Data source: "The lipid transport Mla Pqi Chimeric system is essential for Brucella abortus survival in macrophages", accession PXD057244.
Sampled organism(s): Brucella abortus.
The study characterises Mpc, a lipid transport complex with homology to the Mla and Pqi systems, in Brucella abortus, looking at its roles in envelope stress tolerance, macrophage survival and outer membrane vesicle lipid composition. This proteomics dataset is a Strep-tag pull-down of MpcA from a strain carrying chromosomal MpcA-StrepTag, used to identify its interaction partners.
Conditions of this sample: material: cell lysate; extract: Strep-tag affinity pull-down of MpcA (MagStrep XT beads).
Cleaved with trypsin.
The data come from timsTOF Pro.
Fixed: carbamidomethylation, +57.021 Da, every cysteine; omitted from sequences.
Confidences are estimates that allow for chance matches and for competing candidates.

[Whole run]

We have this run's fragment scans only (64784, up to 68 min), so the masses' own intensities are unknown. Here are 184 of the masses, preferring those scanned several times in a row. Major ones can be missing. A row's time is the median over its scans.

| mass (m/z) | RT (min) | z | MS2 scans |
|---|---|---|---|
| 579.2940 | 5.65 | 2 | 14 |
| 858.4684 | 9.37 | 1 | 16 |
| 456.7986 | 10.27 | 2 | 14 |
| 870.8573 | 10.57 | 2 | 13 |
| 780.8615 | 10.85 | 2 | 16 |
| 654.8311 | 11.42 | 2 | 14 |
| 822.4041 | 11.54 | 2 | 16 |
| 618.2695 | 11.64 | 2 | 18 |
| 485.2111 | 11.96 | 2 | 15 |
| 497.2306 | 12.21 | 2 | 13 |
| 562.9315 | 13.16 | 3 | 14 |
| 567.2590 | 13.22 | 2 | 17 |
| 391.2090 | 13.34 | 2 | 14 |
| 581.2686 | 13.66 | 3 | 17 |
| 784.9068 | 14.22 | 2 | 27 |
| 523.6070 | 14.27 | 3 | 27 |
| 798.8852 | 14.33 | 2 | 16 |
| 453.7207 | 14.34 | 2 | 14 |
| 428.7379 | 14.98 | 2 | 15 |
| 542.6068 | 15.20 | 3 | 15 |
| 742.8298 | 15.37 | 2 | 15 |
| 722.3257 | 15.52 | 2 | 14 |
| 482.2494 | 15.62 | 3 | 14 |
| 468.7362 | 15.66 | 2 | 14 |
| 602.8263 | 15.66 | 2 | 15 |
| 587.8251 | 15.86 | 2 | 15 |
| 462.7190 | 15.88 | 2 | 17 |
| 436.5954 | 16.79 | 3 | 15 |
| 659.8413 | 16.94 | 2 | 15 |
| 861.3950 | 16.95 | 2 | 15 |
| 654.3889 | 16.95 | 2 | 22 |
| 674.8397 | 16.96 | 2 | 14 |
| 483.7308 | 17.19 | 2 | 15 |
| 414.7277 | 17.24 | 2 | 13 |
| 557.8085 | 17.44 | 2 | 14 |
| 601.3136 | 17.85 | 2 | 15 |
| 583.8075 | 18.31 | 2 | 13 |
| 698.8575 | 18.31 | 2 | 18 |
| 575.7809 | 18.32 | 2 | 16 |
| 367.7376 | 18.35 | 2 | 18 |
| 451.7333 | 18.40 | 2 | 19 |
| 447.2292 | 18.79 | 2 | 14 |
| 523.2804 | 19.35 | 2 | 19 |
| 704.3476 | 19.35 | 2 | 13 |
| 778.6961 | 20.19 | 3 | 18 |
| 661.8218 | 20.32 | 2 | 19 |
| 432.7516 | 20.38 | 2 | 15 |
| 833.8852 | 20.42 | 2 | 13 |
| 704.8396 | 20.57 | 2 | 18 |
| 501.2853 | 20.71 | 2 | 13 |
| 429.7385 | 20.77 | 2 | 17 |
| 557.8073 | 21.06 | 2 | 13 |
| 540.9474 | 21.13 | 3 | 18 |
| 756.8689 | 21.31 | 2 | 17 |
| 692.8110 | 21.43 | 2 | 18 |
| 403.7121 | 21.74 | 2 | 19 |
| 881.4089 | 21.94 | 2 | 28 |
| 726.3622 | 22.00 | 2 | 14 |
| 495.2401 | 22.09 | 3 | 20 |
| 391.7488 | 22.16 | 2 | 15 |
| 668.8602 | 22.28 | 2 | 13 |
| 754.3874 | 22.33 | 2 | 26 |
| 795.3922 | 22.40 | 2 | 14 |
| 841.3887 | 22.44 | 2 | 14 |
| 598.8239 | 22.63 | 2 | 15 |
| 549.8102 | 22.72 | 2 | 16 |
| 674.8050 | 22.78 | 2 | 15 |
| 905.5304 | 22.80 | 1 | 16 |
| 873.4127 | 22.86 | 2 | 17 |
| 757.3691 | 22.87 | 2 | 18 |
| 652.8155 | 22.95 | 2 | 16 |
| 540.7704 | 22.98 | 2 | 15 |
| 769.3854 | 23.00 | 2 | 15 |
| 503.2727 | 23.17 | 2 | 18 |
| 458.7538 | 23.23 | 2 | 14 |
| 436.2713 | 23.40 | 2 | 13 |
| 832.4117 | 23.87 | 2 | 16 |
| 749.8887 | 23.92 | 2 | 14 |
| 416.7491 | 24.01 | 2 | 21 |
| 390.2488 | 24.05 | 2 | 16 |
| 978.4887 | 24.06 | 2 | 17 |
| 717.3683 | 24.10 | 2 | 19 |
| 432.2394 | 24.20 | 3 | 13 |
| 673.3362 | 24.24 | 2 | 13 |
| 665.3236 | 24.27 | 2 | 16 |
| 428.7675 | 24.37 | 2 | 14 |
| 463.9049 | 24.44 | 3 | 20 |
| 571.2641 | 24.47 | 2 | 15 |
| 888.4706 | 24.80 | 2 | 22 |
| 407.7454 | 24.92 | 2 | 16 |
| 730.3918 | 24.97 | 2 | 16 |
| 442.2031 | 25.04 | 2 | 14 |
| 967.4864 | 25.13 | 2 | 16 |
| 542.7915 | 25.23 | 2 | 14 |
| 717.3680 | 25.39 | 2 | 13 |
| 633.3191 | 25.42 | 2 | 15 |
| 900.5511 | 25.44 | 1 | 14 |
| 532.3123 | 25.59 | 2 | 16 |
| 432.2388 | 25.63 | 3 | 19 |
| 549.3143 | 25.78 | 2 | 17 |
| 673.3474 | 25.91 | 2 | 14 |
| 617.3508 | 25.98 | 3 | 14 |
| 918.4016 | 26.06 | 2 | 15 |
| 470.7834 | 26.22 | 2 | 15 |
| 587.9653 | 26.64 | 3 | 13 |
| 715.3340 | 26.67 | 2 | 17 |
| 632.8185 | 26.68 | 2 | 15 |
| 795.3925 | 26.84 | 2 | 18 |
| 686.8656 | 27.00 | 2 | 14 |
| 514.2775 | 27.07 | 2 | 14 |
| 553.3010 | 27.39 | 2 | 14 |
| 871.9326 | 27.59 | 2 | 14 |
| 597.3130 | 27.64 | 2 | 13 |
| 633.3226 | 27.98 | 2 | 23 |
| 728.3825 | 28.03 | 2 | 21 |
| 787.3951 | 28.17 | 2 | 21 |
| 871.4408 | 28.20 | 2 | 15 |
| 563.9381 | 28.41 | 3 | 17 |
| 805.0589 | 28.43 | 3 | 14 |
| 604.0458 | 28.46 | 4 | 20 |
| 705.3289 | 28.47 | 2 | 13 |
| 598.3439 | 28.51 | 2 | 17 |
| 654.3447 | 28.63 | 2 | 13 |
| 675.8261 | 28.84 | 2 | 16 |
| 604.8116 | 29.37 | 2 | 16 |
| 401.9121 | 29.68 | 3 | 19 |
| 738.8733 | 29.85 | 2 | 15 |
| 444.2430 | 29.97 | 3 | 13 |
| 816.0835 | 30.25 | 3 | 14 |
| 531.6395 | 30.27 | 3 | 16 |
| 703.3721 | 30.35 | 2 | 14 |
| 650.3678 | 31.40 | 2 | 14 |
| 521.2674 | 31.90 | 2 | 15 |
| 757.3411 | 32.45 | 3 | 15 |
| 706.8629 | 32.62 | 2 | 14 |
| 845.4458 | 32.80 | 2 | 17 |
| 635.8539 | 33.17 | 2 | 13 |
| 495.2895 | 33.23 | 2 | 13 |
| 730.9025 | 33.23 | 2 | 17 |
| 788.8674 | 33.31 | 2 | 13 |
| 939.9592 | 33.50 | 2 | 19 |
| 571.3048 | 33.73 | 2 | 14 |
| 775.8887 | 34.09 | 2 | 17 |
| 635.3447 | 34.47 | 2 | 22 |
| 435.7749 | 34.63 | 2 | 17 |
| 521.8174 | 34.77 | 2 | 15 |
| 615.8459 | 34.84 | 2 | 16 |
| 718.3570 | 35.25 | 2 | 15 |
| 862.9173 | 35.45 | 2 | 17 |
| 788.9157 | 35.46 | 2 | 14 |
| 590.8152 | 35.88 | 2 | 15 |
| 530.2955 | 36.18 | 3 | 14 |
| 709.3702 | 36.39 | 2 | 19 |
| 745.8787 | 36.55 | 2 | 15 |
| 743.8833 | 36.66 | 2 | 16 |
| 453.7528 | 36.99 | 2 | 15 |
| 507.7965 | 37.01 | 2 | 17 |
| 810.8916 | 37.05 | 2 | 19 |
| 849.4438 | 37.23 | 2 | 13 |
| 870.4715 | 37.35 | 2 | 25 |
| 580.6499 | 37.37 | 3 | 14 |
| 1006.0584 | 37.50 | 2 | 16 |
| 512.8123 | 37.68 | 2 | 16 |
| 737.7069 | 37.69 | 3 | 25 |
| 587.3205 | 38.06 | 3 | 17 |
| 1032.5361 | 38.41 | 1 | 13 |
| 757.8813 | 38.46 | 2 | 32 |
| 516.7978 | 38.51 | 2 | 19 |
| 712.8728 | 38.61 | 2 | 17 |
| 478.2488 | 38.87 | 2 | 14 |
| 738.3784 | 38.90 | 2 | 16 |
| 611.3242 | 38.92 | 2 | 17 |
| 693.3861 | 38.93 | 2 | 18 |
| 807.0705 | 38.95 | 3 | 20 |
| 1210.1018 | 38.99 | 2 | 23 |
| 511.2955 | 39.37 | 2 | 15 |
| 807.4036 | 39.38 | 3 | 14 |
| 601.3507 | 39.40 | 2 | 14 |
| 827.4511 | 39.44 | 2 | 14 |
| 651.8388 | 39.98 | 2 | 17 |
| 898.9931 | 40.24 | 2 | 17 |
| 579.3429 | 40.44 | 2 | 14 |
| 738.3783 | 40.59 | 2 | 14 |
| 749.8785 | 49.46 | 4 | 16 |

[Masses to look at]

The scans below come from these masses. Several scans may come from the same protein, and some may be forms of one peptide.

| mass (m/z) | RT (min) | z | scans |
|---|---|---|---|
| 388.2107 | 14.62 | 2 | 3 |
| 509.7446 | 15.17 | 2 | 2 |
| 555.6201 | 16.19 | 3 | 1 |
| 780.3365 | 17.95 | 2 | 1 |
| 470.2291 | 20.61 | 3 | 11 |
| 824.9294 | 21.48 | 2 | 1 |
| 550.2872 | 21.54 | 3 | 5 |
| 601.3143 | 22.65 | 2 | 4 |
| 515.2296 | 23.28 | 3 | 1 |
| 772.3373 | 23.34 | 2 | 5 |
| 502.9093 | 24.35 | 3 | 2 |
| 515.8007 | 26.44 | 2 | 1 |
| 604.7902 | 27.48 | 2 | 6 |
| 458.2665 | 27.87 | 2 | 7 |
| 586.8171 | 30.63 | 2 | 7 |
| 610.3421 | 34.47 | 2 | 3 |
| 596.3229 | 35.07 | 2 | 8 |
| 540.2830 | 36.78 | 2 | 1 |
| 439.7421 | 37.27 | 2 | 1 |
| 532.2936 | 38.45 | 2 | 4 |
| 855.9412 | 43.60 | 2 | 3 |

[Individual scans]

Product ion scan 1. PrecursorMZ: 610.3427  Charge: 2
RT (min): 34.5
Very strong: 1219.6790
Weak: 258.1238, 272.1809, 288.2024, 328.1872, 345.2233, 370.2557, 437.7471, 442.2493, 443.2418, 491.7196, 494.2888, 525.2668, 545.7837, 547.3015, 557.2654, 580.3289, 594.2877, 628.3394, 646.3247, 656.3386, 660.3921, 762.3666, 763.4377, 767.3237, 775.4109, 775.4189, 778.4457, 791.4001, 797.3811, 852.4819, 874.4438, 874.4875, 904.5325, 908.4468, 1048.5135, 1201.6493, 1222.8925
Match: RGIDDVYLLR (confidence 90%)
Protein: 2-oxoglutarate dehydrogenase E1 component (sucA, Q57AX5)
Peak identities: 288.2024: y2; 442.2493: b4; 557.2654: b5; 628.3394: a6; 656.3386: b6; 778.4457: y6; 1219.6790: precursor

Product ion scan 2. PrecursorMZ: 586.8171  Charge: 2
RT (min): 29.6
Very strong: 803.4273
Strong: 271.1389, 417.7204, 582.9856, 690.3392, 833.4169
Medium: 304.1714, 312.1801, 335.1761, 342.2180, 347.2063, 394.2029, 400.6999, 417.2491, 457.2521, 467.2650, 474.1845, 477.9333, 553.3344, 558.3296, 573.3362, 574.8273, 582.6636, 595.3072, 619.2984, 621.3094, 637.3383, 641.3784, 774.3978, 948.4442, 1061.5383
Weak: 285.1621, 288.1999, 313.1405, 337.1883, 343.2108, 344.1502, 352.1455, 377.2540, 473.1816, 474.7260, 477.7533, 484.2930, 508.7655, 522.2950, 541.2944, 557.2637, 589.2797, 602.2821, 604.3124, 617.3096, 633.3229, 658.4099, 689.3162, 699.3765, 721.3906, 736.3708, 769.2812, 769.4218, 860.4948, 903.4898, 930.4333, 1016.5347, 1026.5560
Match: GVNVLASDELR (confidence 99%)
Protein: Glutaredoxin (BruAb1_0848, Q57DS0)
Peak identities: 271.1389: b3; 288.1999: y2; 417.2491: y3; 508.7655: y9++; 602.2821: y5-NH3; 619.2984: y5; 690.3392: y6; 803.4273: y7; 1016.5347: y9

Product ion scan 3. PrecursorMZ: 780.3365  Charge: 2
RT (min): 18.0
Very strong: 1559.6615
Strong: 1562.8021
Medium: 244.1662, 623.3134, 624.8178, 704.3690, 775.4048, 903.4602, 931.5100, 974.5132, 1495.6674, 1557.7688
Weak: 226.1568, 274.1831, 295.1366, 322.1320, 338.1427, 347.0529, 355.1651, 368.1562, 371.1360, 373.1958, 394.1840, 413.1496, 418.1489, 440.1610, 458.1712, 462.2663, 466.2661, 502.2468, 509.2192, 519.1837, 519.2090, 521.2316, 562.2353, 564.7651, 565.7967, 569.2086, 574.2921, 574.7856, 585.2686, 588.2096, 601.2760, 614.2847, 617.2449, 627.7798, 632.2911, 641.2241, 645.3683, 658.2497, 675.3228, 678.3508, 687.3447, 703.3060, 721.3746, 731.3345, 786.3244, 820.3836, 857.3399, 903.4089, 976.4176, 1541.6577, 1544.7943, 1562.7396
Match: HAEM[Oxidation]VWCQEEPK (confidence 90%)
Protein: 2-oxoglutarate dehydrogenase E1 component (sucA, Q57AX5)
Peak identities: 226.1568: y2-H2O; 244.1662: y2; 338.1427: b3; 502.2468: y4; 976.4176: y7; 1559.6615: precursor

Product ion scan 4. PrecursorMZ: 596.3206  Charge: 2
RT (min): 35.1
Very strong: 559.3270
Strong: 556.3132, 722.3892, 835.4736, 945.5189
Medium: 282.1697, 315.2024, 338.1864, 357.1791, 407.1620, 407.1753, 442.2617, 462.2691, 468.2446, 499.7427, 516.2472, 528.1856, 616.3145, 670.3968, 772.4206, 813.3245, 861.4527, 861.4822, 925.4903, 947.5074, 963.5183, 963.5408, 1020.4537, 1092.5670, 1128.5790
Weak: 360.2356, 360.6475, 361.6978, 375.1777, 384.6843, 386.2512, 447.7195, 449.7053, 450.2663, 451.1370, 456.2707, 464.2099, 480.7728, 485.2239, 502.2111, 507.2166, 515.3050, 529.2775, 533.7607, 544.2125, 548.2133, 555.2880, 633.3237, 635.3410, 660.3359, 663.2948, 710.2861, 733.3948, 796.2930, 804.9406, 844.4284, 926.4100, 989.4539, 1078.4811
Match: VEQLYPFPAK (confidence 90%)
Protein: 2-oxoglutarate dehydrogenase E1 component (sucA, Q57AX5)
Peak identities: 315.2024: y3; 357.1791: b3; 361.6978: y6++; 462.2691: y4; 559.3270: y5; 633.3237: b5; 722.3892: y6; 835.4736: y7; 963.5408: y8; 1092.5670: y9

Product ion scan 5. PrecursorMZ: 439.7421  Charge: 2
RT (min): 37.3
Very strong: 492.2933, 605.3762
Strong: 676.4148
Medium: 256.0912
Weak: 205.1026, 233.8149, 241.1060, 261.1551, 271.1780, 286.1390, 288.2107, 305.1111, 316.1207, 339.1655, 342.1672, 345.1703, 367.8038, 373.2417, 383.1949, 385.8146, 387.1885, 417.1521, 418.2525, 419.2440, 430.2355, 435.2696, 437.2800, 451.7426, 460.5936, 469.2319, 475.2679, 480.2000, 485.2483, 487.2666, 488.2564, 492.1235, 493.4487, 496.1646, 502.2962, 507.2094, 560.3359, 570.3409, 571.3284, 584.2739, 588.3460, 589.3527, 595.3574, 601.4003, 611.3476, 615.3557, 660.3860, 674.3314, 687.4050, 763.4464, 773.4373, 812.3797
Match: DTGLLFGR (confidence 80%)
Protein: Outer membrane beta-barrel protein (BruAb2_0072, Q57A11), if the peptide is right
Peak identities: 256.0912: b3-H2O; 387.1885: b4; 475.2679: y4-NH3; 492.2933: y4; 588.3460: y5-NH3; 605.3762: y5; 763.4464: y7

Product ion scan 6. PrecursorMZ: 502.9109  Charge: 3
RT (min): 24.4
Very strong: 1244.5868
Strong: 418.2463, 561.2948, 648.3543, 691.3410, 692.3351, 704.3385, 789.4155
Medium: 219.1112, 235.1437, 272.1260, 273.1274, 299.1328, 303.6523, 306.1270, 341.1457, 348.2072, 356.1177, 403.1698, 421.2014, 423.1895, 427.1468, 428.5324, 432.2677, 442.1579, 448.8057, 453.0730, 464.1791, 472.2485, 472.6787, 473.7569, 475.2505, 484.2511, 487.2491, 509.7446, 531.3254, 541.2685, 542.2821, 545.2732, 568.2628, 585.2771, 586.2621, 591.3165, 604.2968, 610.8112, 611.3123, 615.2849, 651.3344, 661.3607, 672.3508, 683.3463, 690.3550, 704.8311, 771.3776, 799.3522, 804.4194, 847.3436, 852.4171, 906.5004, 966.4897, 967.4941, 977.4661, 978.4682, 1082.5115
Match: VYYDLYEEREK (confidence 99%)
Protein: 2-oxoglutarate dehydrogenase E1 component (sucA, Q57AX5)
Peak identities: 235.1437: a2; 432.2677: y3; 541.2685: y8++; 561.2948: y4; 672.3508: y5-H2O; 690.3550: y5; 704.3385: y10++; 799.3522: b6-H2O; 966.4897: y7; 1244.5868: y9

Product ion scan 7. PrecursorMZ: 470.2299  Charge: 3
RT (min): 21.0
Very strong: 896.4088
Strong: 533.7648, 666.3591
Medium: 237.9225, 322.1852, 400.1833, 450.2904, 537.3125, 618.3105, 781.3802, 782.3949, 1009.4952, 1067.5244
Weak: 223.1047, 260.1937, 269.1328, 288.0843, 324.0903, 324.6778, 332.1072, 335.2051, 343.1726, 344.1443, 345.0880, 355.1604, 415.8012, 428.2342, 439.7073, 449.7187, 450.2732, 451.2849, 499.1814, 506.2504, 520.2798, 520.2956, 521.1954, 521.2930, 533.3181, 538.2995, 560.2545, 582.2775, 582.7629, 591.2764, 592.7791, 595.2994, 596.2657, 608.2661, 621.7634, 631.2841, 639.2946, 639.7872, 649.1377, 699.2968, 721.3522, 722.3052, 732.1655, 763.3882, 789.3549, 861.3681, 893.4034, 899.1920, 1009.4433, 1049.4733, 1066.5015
Match: not identified

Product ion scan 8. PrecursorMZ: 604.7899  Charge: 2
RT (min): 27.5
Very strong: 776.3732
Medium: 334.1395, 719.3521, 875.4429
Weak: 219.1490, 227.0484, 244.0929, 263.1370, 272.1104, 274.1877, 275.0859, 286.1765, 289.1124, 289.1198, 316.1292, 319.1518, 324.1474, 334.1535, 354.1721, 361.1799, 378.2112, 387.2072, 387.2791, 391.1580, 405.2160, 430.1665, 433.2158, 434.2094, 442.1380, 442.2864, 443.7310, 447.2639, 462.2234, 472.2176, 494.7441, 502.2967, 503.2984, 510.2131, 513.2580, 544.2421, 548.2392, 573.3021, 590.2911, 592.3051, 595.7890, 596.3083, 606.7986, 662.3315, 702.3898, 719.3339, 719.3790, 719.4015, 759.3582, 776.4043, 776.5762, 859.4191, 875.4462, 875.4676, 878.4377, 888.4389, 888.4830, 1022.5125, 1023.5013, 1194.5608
Match: GEFVGGCDIVR (confidence 99%)
Protein: Glutaredoxin (BruAb1_0848, Q57DS0)
Peak identities: 274.1877: y2; 316.1292: b3-H2O; 334.1395: b3; 472.2176: b5-H2O; 502.2967: y4; 595.7890: precursor-H2O++; 662.3315: y5; 719.3521: y6; 776.3732: y7; 875.4429: y8; 1022.5125: y9

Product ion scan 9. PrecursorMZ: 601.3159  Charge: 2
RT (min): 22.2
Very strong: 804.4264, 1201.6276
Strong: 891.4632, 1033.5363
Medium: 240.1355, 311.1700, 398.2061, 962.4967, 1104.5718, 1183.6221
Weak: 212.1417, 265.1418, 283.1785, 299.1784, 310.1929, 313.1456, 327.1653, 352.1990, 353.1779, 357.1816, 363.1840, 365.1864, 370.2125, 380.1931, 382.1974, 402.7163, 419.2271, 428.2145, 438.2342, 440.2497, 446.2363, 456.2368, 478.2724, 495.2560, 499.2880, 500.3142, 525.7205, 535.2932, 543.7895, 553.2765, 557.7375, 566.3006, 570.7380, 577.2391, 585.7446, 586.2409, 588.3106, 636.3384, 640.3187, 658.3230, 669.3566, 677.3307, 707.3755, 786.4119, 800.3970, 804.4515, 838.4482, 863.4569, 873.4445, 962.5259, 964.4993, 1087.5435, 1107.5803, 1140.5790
Match: PAAASPATGLMSK (confidence 99%)
Protein: 2-oxoglutarate dehydrogenase E1 component (sucA, Q57AX5)
Peak identities: 212.1417: a3; 240.1355: b3; 283.1785: a4; 311.1700: b4; 327.1653: int. AASP; 365.1864: y3; 380.1931: b5-H2O; 398.2061: b5; 402.7163: y8++; 440.2497: int. PATGL; 446.2363: y9++; 478.2724: y4; 495.2560: b6; 535.2932: y5; 543.7895: y12-H2O++; 566.3006: b7; 636.3384: y6; 707.3755: y7; 786.4119: y8-H2O; 804.4264: y8; 873.4445: y9-H2O; 891.4632: y9; 962.4967: y10; 1033.5363: y11; 1087.5435: y12-NH3; 1104.5718: y12; 1201.6276: precursor

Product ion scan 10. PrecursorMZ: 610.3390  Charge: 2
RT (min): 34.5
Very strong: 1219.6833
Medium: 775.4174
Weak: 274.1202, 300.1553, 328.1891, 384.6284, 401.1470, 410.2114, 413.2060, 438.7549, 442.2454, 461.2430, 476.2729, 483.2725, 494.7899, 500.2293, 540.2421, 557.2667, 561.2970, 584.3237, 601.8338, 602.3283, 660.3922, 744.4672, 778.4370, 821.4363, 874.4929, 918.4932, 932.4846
Same precursor as scan 1 and at about the same time. Shared peaks include scan 1's b4, b5 and y6.
Match: RGIDDVYLLR (confidence 90%)
Protein: 2-oxoglutarate dehydrogenase E1 component (sucA, Q57AX5)
Peak identities: 410.2114: b7++; 442.2454: b4; 540.2421: b5-NH3; 557.2667: b5; 601.8338: precursor-NH3++; 778.4370: y6; 932.4846: b8; 1219.6833: precursor

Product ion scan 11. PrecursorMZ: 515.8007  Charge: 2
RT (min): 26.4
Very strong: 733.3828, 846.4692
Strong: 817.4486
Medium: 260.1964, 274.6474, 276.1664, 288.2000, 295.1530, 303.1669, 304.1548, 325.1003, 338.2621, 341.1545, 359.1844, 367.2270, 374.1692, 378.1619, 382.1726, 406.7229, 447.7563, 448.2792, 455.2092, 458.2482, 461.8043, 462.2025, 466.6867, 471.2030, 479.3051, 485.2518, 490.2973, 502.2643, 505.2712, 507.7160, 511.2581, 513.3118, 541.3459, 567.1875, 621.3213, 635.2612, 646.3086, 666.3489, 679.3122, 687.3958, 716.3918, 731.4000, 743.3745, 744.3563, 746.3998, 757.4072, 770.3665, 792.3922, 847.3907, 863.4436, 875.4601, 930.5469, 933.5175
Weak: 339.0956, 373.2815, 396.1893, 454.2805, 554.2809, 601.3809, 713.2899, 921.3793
Match: AILNETTLR (confidence 99%)
Protein: Outer membrane beta-barrel protein (BruAb2_0072, Q57A11)
Peak identities: 288.2000: y2; 490.2973: y4; 733.3828: y6; 846.4692: y7

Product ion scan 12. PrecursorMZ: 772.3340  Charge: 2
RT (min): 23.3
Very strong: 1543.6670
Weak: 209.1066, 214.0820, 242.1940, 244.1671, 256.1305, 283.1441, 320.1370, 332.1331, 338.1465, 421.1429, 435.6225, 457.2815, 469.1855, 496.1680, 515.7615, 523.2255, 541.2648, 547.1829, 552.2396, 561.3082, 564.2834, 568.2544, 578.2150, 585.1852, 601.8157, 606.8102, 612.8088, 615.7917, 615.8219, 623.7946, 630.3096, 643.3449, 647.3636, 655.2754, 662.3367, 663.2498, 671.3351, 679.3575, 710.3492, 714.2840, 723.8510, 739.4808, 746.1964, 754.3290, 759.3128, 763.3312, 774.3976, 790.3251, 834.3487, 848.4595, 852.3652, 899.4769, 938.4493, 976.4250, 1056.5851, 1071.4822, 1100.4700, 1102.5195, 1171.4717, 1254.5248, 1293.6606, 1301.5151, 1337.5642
Compared with scan 3, this peptide measures about 16.01 Da lighter. Recurring here: that scan's b3, y2 and y7.
Match: HAEMVWCQEEPK (confidence 99%)
Protein: 2-oxoglutarate dehydrogenase E1 component (sucA, Q57AX5)
Peak identities: 209.1066: b2; 244.1671: y2; 320.1370: b3-H2O; 338.1465: b3; 469.1855: b4; 547.1829: int. CQEE; 568.2544: b5; 630.3096: y5; 754.3290: b6; 763.3312: precursor-H2O++; 790.3251: y6; 976.4250: y7; 1171.4717: b9; 1543.6670: precursor

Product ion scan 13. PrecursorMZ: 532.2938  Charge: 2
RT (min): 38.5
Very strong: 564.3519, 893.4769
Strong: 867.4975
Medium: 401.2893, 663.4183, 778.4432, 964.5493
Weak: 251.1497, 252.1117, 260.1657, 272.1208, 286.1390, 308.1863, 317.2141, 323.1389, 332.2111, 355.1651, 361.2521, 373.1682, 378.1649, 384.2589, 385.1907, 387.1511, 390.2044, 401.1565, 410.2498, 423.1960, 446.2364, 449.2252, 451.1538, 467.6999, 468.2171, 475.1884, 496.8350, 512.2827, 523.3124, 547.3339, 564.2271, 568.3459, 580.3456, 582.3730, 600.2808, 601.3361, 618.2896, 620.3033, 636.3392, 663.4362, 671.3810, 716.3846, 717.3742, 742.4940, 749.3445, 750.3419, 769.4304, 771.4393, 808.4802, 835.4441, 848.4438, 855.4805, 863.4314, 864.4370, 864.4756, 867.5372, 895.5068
Match: GIDDVYLLR (confidence 99%)
Protein: 2-oxoglutarate dehydrogenase E1 component (sucA, Q57AX5)
Peak identities: 286.1390: b3; 332.2111: y5++; 378.1649: int. DVY; 384.2589: y3-NH3; 401.2893: y3; 547.3339: y4-NH3; 564.3519: y4; 663.4183: y5; 778.4432: y6; 893.4769: y7

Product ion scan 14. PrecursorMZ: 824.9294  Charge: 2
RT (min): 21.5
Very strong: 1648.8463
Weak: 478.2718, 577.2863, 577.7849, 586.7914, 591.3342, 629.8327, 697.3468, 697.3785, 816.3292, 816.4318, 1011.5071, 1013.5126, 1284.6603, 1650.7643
Match: YAGRPAAASPATGLMSK (confidence 60%)
Protein: 2-oxoglutarate dehydrogenase E1 component (sucA, Q57AX5), if the peptide is right
Peak identities: 478.2718: y4; 577.2863: b13-H2O++; 577.7849: b13-NH3++; 1013.5126: b11; 1284.6603: b14; 1648.8463: precursor

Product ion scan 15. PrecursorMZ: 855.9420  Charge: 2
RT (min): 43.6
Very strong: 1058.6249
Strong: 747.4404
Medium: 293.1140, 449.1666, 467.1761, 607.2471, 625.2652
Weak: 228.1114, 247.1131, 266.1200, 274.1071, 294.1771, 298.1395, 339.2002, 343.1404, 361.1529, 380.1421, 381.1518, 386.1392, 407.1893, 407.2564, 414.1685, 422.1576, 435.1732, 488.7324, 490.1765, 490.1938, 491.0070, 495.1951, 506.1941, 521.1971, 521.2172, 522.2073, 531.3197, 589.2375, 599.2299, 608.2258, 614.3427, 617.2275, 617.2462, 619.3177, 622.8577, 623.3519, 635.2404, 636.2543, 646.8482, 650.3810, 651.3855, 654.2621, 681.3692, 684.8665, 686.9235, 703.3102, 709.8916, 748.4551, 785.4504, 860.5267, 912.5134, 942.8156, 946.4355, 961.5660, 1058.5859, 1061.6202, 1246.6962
Match: EYSSWPTIPQLYVK (confidence 99%)
Protein: Glutaredoxin (BruAb1_0848, Q57DS0)
Peak identities: 293.1140: b2; 339.2002: int. IPQ; 343.1404: int. SSW-H2O; 361.1529: int. SSW; 380.1421: b3; 449.1666: b4-H2O; 467.1761: b4; 614.3427: y10-NH3++; 622.8577: y10++; 635.2404: b5-H2O; 650.3810: y5; 709.8916: y12++; 747.4404: y6; 860.5267: y7; 946.4355: b8-H2O; 961.5660: y8; 1058.6249: y9

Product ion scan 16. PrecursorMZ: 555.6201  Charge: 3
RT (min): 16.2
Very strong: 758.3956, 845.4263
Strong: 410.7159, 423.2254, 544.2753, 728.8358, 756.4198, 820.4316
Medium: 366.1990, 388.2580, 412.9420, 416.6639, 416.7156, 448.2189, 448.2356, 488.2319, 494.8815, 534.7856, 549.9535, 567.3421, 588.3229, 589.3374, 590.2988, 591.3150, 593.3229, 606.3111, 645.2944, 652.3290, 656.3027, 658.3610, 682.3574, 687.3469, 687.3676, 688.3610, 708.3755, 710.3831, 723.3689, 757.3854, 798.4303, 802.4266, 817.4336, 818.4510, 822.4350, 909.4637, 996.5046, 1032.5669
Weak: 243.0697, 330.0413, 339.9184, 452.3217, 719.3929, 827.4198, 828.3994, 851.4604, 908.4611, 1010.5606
Match: YAGRPAAASPATGLM[Oxidation]SK (confidence 90%)
Protein: 2-oxoglutarate dehydrogenase E1 component (sucA, Q57AX5)
Peak identities: 410.7159: y8++; 448.2356: b4; 549.9535: precursor-NH3+++; 652.3290: y6; 687.3676: b7; 723.3689: y7; 758.3956: b8; 802.4266: y8-H2O; 817.4336: a9; 820.4316: y8; 827.4198: b9-H2O; 828.3994: b9-NH3; 845.4263: b9; 996.5046: b11-NH3

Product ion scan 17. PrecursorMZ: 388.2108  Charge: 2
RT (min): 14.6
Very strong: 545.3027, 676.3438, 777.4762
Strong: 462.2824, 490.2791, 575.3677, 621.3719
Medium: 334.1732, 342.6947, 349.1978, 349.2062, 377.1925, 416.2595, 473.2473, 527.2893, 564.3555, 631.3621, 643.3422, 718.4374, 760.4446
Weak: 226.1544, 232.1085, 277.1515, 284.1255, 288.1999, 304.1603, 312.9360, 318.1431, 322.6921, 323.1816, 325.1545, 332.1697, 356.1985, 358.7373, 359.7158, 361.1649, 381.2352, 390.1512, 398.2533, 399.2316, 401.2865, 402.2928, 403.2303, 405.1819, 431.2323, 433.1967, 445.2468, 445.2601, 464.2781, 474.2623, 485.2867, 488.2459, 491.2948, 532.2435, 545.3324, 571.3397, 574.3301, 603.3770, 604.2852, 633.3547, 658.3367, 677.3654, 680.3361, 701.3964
Match: MVAIDAR (confidence 90%)
Protein: Outer membrane beta-barrel protein (BruAb2_0072, Q57A11)
Peak identities: 322.6921: y6++; 474.2623: y4; 527.2893: y5-H2O; 545.3027: y5

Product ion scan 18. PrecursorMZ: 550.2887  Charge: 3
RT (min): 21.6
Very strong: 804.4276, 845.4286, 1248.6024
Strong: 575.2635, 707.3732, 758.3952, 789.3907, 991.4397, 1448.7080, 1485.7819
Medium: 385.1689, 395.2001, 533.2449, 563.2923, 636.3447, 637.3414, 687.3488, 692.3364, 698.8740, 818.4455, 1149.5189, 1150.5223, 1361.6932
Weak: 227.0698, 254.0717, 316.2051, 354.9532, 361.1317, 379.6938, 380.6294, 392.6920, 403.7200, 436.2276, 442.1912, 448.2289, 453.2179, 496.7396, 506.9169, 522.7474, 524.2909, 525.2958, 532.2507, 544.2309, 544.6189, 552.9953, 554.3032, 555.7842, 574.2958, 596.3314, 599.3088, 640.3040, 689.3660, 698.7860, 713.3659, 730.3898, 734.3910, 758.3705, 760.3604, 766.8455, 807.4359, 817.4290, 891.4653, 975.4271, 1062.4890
Against scan 16, the neutral mass is about 15.99 Da lighter. Recurring here: scan 16's b4, b8 and b9. Shifted by that mass: scan 16's y6 to 636.3447, y7 to 707.3732, y8 to 804.4276.
Match: YAGRPAAASPATGLMSK (confidence 90%)
Protein: 2-oxoglutarate dehydrogenase E1 component (sucA, Q57AX5)
Peak identities: 379.6938: b8++; 448.2289: b4; 544.6189: precursor-NH3+++; 636.3447: y6; 687.3488: b7; 689.3660: y7-H2O; 698.8740: y15-H2O++; 707.3732: y7; 734.3910: y16-H2O++; 758.3952: b8; 804.4276: y8; 817.4290: a9; 845.4286: b9; 891.4653: y9; 1485.7819: y16
Further peaks fit a co-eluting peptide: DSSLVSASDPEEMKR [z=3] - 563.2923: y4; 692.3364: y5; 789.3907: y6; 1062.4890: y9; 1149.5189: y10; 1448.7080: y13

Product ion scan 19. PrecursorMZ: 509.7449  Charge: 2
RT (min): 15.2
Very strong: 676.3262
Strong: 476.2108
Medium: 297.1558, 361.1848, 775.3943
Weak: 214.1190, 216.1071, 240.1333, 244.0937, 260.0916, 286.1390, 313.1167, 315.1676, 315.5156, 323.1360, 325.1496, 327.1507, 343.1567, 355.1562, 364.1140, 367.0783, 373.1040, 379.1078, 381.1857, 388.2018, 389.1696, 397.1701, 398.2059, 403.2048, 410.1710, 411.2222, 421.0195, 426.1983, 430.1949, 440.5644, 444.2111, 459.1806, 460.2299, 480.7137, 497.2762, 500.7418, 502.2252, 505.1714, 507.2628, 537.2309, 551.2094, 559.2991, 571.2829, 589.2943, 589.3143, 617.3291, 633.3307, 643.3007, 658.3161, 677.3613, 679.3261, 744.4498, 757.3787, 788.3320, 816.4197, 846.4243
Match: unidentified

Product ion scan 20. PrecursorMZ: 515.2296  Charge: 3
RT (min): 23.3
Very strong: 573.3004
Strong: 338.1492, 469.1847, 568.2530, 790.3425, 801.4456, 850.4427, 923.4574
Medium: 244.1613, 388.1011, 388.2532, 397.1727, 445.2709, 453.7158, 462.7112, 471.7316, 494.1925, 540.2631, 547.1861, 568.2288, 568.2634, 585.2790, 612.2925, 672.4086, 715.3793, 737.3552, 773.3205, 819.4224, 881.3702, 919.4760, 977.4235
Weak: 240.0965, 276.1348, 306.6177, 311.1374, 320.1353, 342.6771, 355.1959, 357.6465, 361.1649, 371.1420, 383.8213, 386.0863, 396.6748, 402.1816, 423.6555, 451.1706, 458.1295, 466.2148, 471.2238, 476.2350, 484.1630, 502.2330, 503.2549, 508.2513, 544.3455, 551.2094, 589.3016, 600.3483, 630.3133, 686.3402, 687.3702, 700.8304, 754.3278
The same neutral mass as scan 12, at another charge and at about the same time. The peaks in common include that scan's b3, b4, b5, b6, y2, y5 and y6.
Match: HAEMVWCQEEPK (confidence 99%)
Protein: 2-oxoglutarate dehydrogenase E1 component (sucA, Q57AX5)
Peak identities: 244.1613: y2; 320.1353: b3-H2O; 338.1492: b3; 355.1959: y3-H2O; 451.1706: b4-H2O; 469.1847: b4; 568.2530: b5; 612.2925: y5-H2O; 630.3133: y5; 754.3278: b6; 773.3205: y6-NH3; 790.3425: y6

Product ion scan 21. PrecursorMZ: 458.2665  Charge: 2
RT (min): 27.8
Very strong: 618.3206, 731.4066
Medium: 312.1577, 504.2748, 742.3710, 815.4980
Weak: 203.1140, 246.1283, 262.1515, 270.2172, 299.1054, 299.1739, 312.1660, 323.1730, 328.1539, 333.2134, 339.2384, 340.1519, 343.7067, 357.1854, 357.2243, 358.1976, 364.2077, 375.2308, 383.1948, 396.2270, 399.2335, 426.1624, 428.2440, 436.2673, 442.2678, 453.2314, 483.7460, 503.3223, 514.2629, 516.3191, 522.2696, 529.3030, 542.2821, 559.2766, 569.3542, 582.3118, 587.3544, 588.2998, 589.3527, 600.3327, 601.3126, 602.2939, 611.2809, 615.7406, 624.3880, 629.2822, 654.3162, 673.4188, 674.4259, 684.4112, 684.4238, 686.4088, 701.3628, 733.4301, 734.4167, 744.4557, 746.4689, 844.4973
Match: ALINELSR (confidence 99%)
Protein: 2-oxoglutarate dehydrogenase E1 component (sucA, Q57AX5)
Peak identities: 262.1515: y2; 270.2172: a3; 357.2243: y3-H2O; 375.2308: y3; 504.2748: y4; 618.3206: y5; 731.4066: y6; 844.4973: y7
Further peaks fit a co-eluting peptide: VAAGLGLSVK [z=2] - 299.1739: b4; 333.2134: y3; 503.3223: y5; 815.4980: y9

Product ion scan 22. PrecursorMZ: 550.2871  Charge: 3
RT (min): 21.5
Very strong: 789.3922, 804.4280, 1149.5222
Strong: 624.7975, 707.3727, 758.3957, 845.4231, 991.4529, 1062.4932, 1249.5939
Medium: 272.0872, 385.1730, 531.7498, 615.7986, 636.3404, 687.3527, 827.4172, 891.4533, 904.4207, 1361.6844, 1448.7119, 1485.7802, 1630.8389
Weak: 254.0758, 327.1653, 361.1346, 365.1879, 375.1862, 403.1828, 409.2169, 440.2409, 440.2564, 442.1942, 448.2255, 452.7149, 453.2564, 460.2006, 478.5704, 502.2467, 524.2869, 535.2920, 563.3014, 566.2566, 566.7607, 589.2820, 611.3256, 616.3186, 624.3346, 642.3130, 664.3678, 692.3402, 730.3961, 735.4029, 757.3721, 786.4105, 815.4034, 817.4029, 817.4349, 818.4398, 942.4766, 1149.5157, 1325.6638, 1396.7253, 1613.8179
Same precursor as scan 18 and at about the same time. Recurring here: scan 18's b7, b8, b9, y6, y7, y8, y9 and y16.
Match: YAGRPAAASPATGLMSK (confidence 99%)
Protein: 2-oxoglutarate dehydrogenase E1 component (sucA, Q57AX5)
Peak identities: 327.1653: int. AASP; 365.1879: y3; 448.2255: b4; 535.2920: y5; 616.3186: b6; 636.3404: y6; 687.3527: b7; 707.3727: y7; 730.3961: a8; 758.3957: b8; 786.4105: y8-H2O; 804.4280: y8; 817.4349: a9; 827.4172: b9-H2O; 845.4231: b9; 891.4533: y9; 942.4766: b10; 1396.7253: y15-H2O; 1485.7802: y16
Further peaks fit a co-eluting peptide: DSSLVSASDPEEMKR [z=3] - 403.1828: b4; 502.2467: b5; 589.2820: b6; 692.3402: y5; 789.3922: y6; 904.4207: y7; 991.4529: y8; 1149.5157: y10

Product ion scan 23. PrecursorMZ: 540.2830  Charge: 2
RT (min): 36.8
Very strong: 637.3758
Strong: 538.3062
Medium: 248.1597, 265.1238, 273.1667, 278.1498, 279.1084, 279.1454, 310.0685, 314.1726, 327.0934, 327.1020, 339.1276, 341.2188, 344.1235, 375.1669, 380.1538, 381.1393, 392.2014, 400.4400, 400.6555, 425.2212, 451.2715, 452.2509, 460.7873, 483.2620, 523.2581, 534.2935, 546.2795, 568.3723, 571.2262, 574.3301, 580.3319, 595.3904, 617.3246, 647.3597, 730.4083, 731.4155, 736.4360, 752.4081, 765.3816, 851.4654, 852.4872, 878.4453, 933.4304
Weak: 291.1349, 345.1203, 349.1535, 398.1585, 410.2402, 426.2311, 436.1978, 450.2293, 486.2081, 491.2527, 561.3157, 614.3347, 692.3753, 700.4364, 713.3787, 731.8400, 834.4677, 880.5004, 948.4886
Match: NNDVVLFMK (confidence 99%)
Protein: Glutaredoxin (BruAb1_0848, Q57DS0)
Peak identities: 278.1498: y2; 314.1726: int. DVV; 327.0934: b3-NH3; 344.1235: b3; 392.2014: int. LFM; 425.2212: y3; 426.2311: y7++; 483.2620: y8++; 538.3062: y4; 637.3758: y5; 736.4360: y6; 851.4654: y7; 948.4886: y8-NH3

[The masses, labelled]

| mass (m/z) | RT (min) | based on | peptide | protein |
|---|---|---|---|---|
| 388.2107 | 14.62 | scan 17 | MVAIDAR | Outer membrane beta-barrel protein (Q57A11) |
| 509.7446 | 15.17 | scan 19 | not assigned | - |
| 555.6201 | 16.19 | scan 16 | YAGRPAAASPATGLM[Oxidation]SK | sucA |
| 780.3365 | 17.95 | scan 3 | HAEM[Oxidation]VWCQEEPK | sucA |
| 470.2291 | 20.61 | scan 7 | not assigned | - |
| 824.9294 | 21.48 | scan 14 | YAGRPAAASPATGLMSK (uncertain) | sucA, if the peptide is right |
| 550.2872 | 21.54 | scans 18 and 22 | YAGRPAAASPATGLMSK | sucA |
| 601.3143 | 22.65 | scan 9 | PAAASPATGLMSK | sucA |
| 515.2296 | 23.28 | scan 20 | HAEMVWCQEEPK | sucA |
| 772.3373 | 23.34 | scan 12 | HAEMVWCQEEPK | sucA |
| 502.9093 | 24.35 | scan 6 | VYYDLYEEREK | sucA |
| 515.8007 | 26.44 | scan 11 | AILNETTLR | Outer membrane beta-barrel protein (Q57A11) |
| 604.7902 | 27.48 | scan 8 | GEFVGGCDIVR | Glutaredoxin (Q57DS0) |
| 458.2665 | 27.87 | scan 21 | ALINELSR | sucA |
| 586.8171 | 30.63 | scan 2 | GVNVLASDELR | Glutaredoxin (Q57DS0) |
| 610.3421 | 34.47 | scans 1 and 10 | RGIDDVYLLR | sucA |
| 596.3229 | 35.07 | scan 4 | VEQLYPFPAK | sucA |
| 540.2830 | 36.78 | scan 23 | NNDVVLFMK | Glutaredoxin (Q57DS0) |
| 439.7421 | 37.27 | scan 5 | DTGLLFGR (uncertain) | Outer membrane beta-barrel protein (Q57A11), if the peptide is right |
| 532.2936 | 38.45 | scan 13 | GIDDVYLLR | sucA |
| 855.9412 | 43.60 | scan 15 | EYSSWPTIPQLYVK | Glutaredoxin (Q57DS0) |

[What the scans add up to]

- Scans 1, 3, 4, 6, 9, 10, 12, 13, 16, 18, 20, 21 and 22: 8 peptides of 2-oxoglutarate dehydrogenase E1 component (sucA, Q57AX5). These scans cover residues 894-932, 935-946 and 974-990 of its 1004 residues. Scan 14 may belong here too.
- Scans 2, 8, 15 and 23: 4 peptides of Glutaredoxin (BruAb1_0848, Q57DS0). These scans cover residues 34-42, 69-79 and 84-108 of its 130 residues.
- Scans 11 and 17: 2 peptides of Outer membrane beta-barrel protein (BruAb2_0072, Q57A11). These scans cover residues 173-181 and 478-484 of its 512 residues. Scan 5 may belong here too.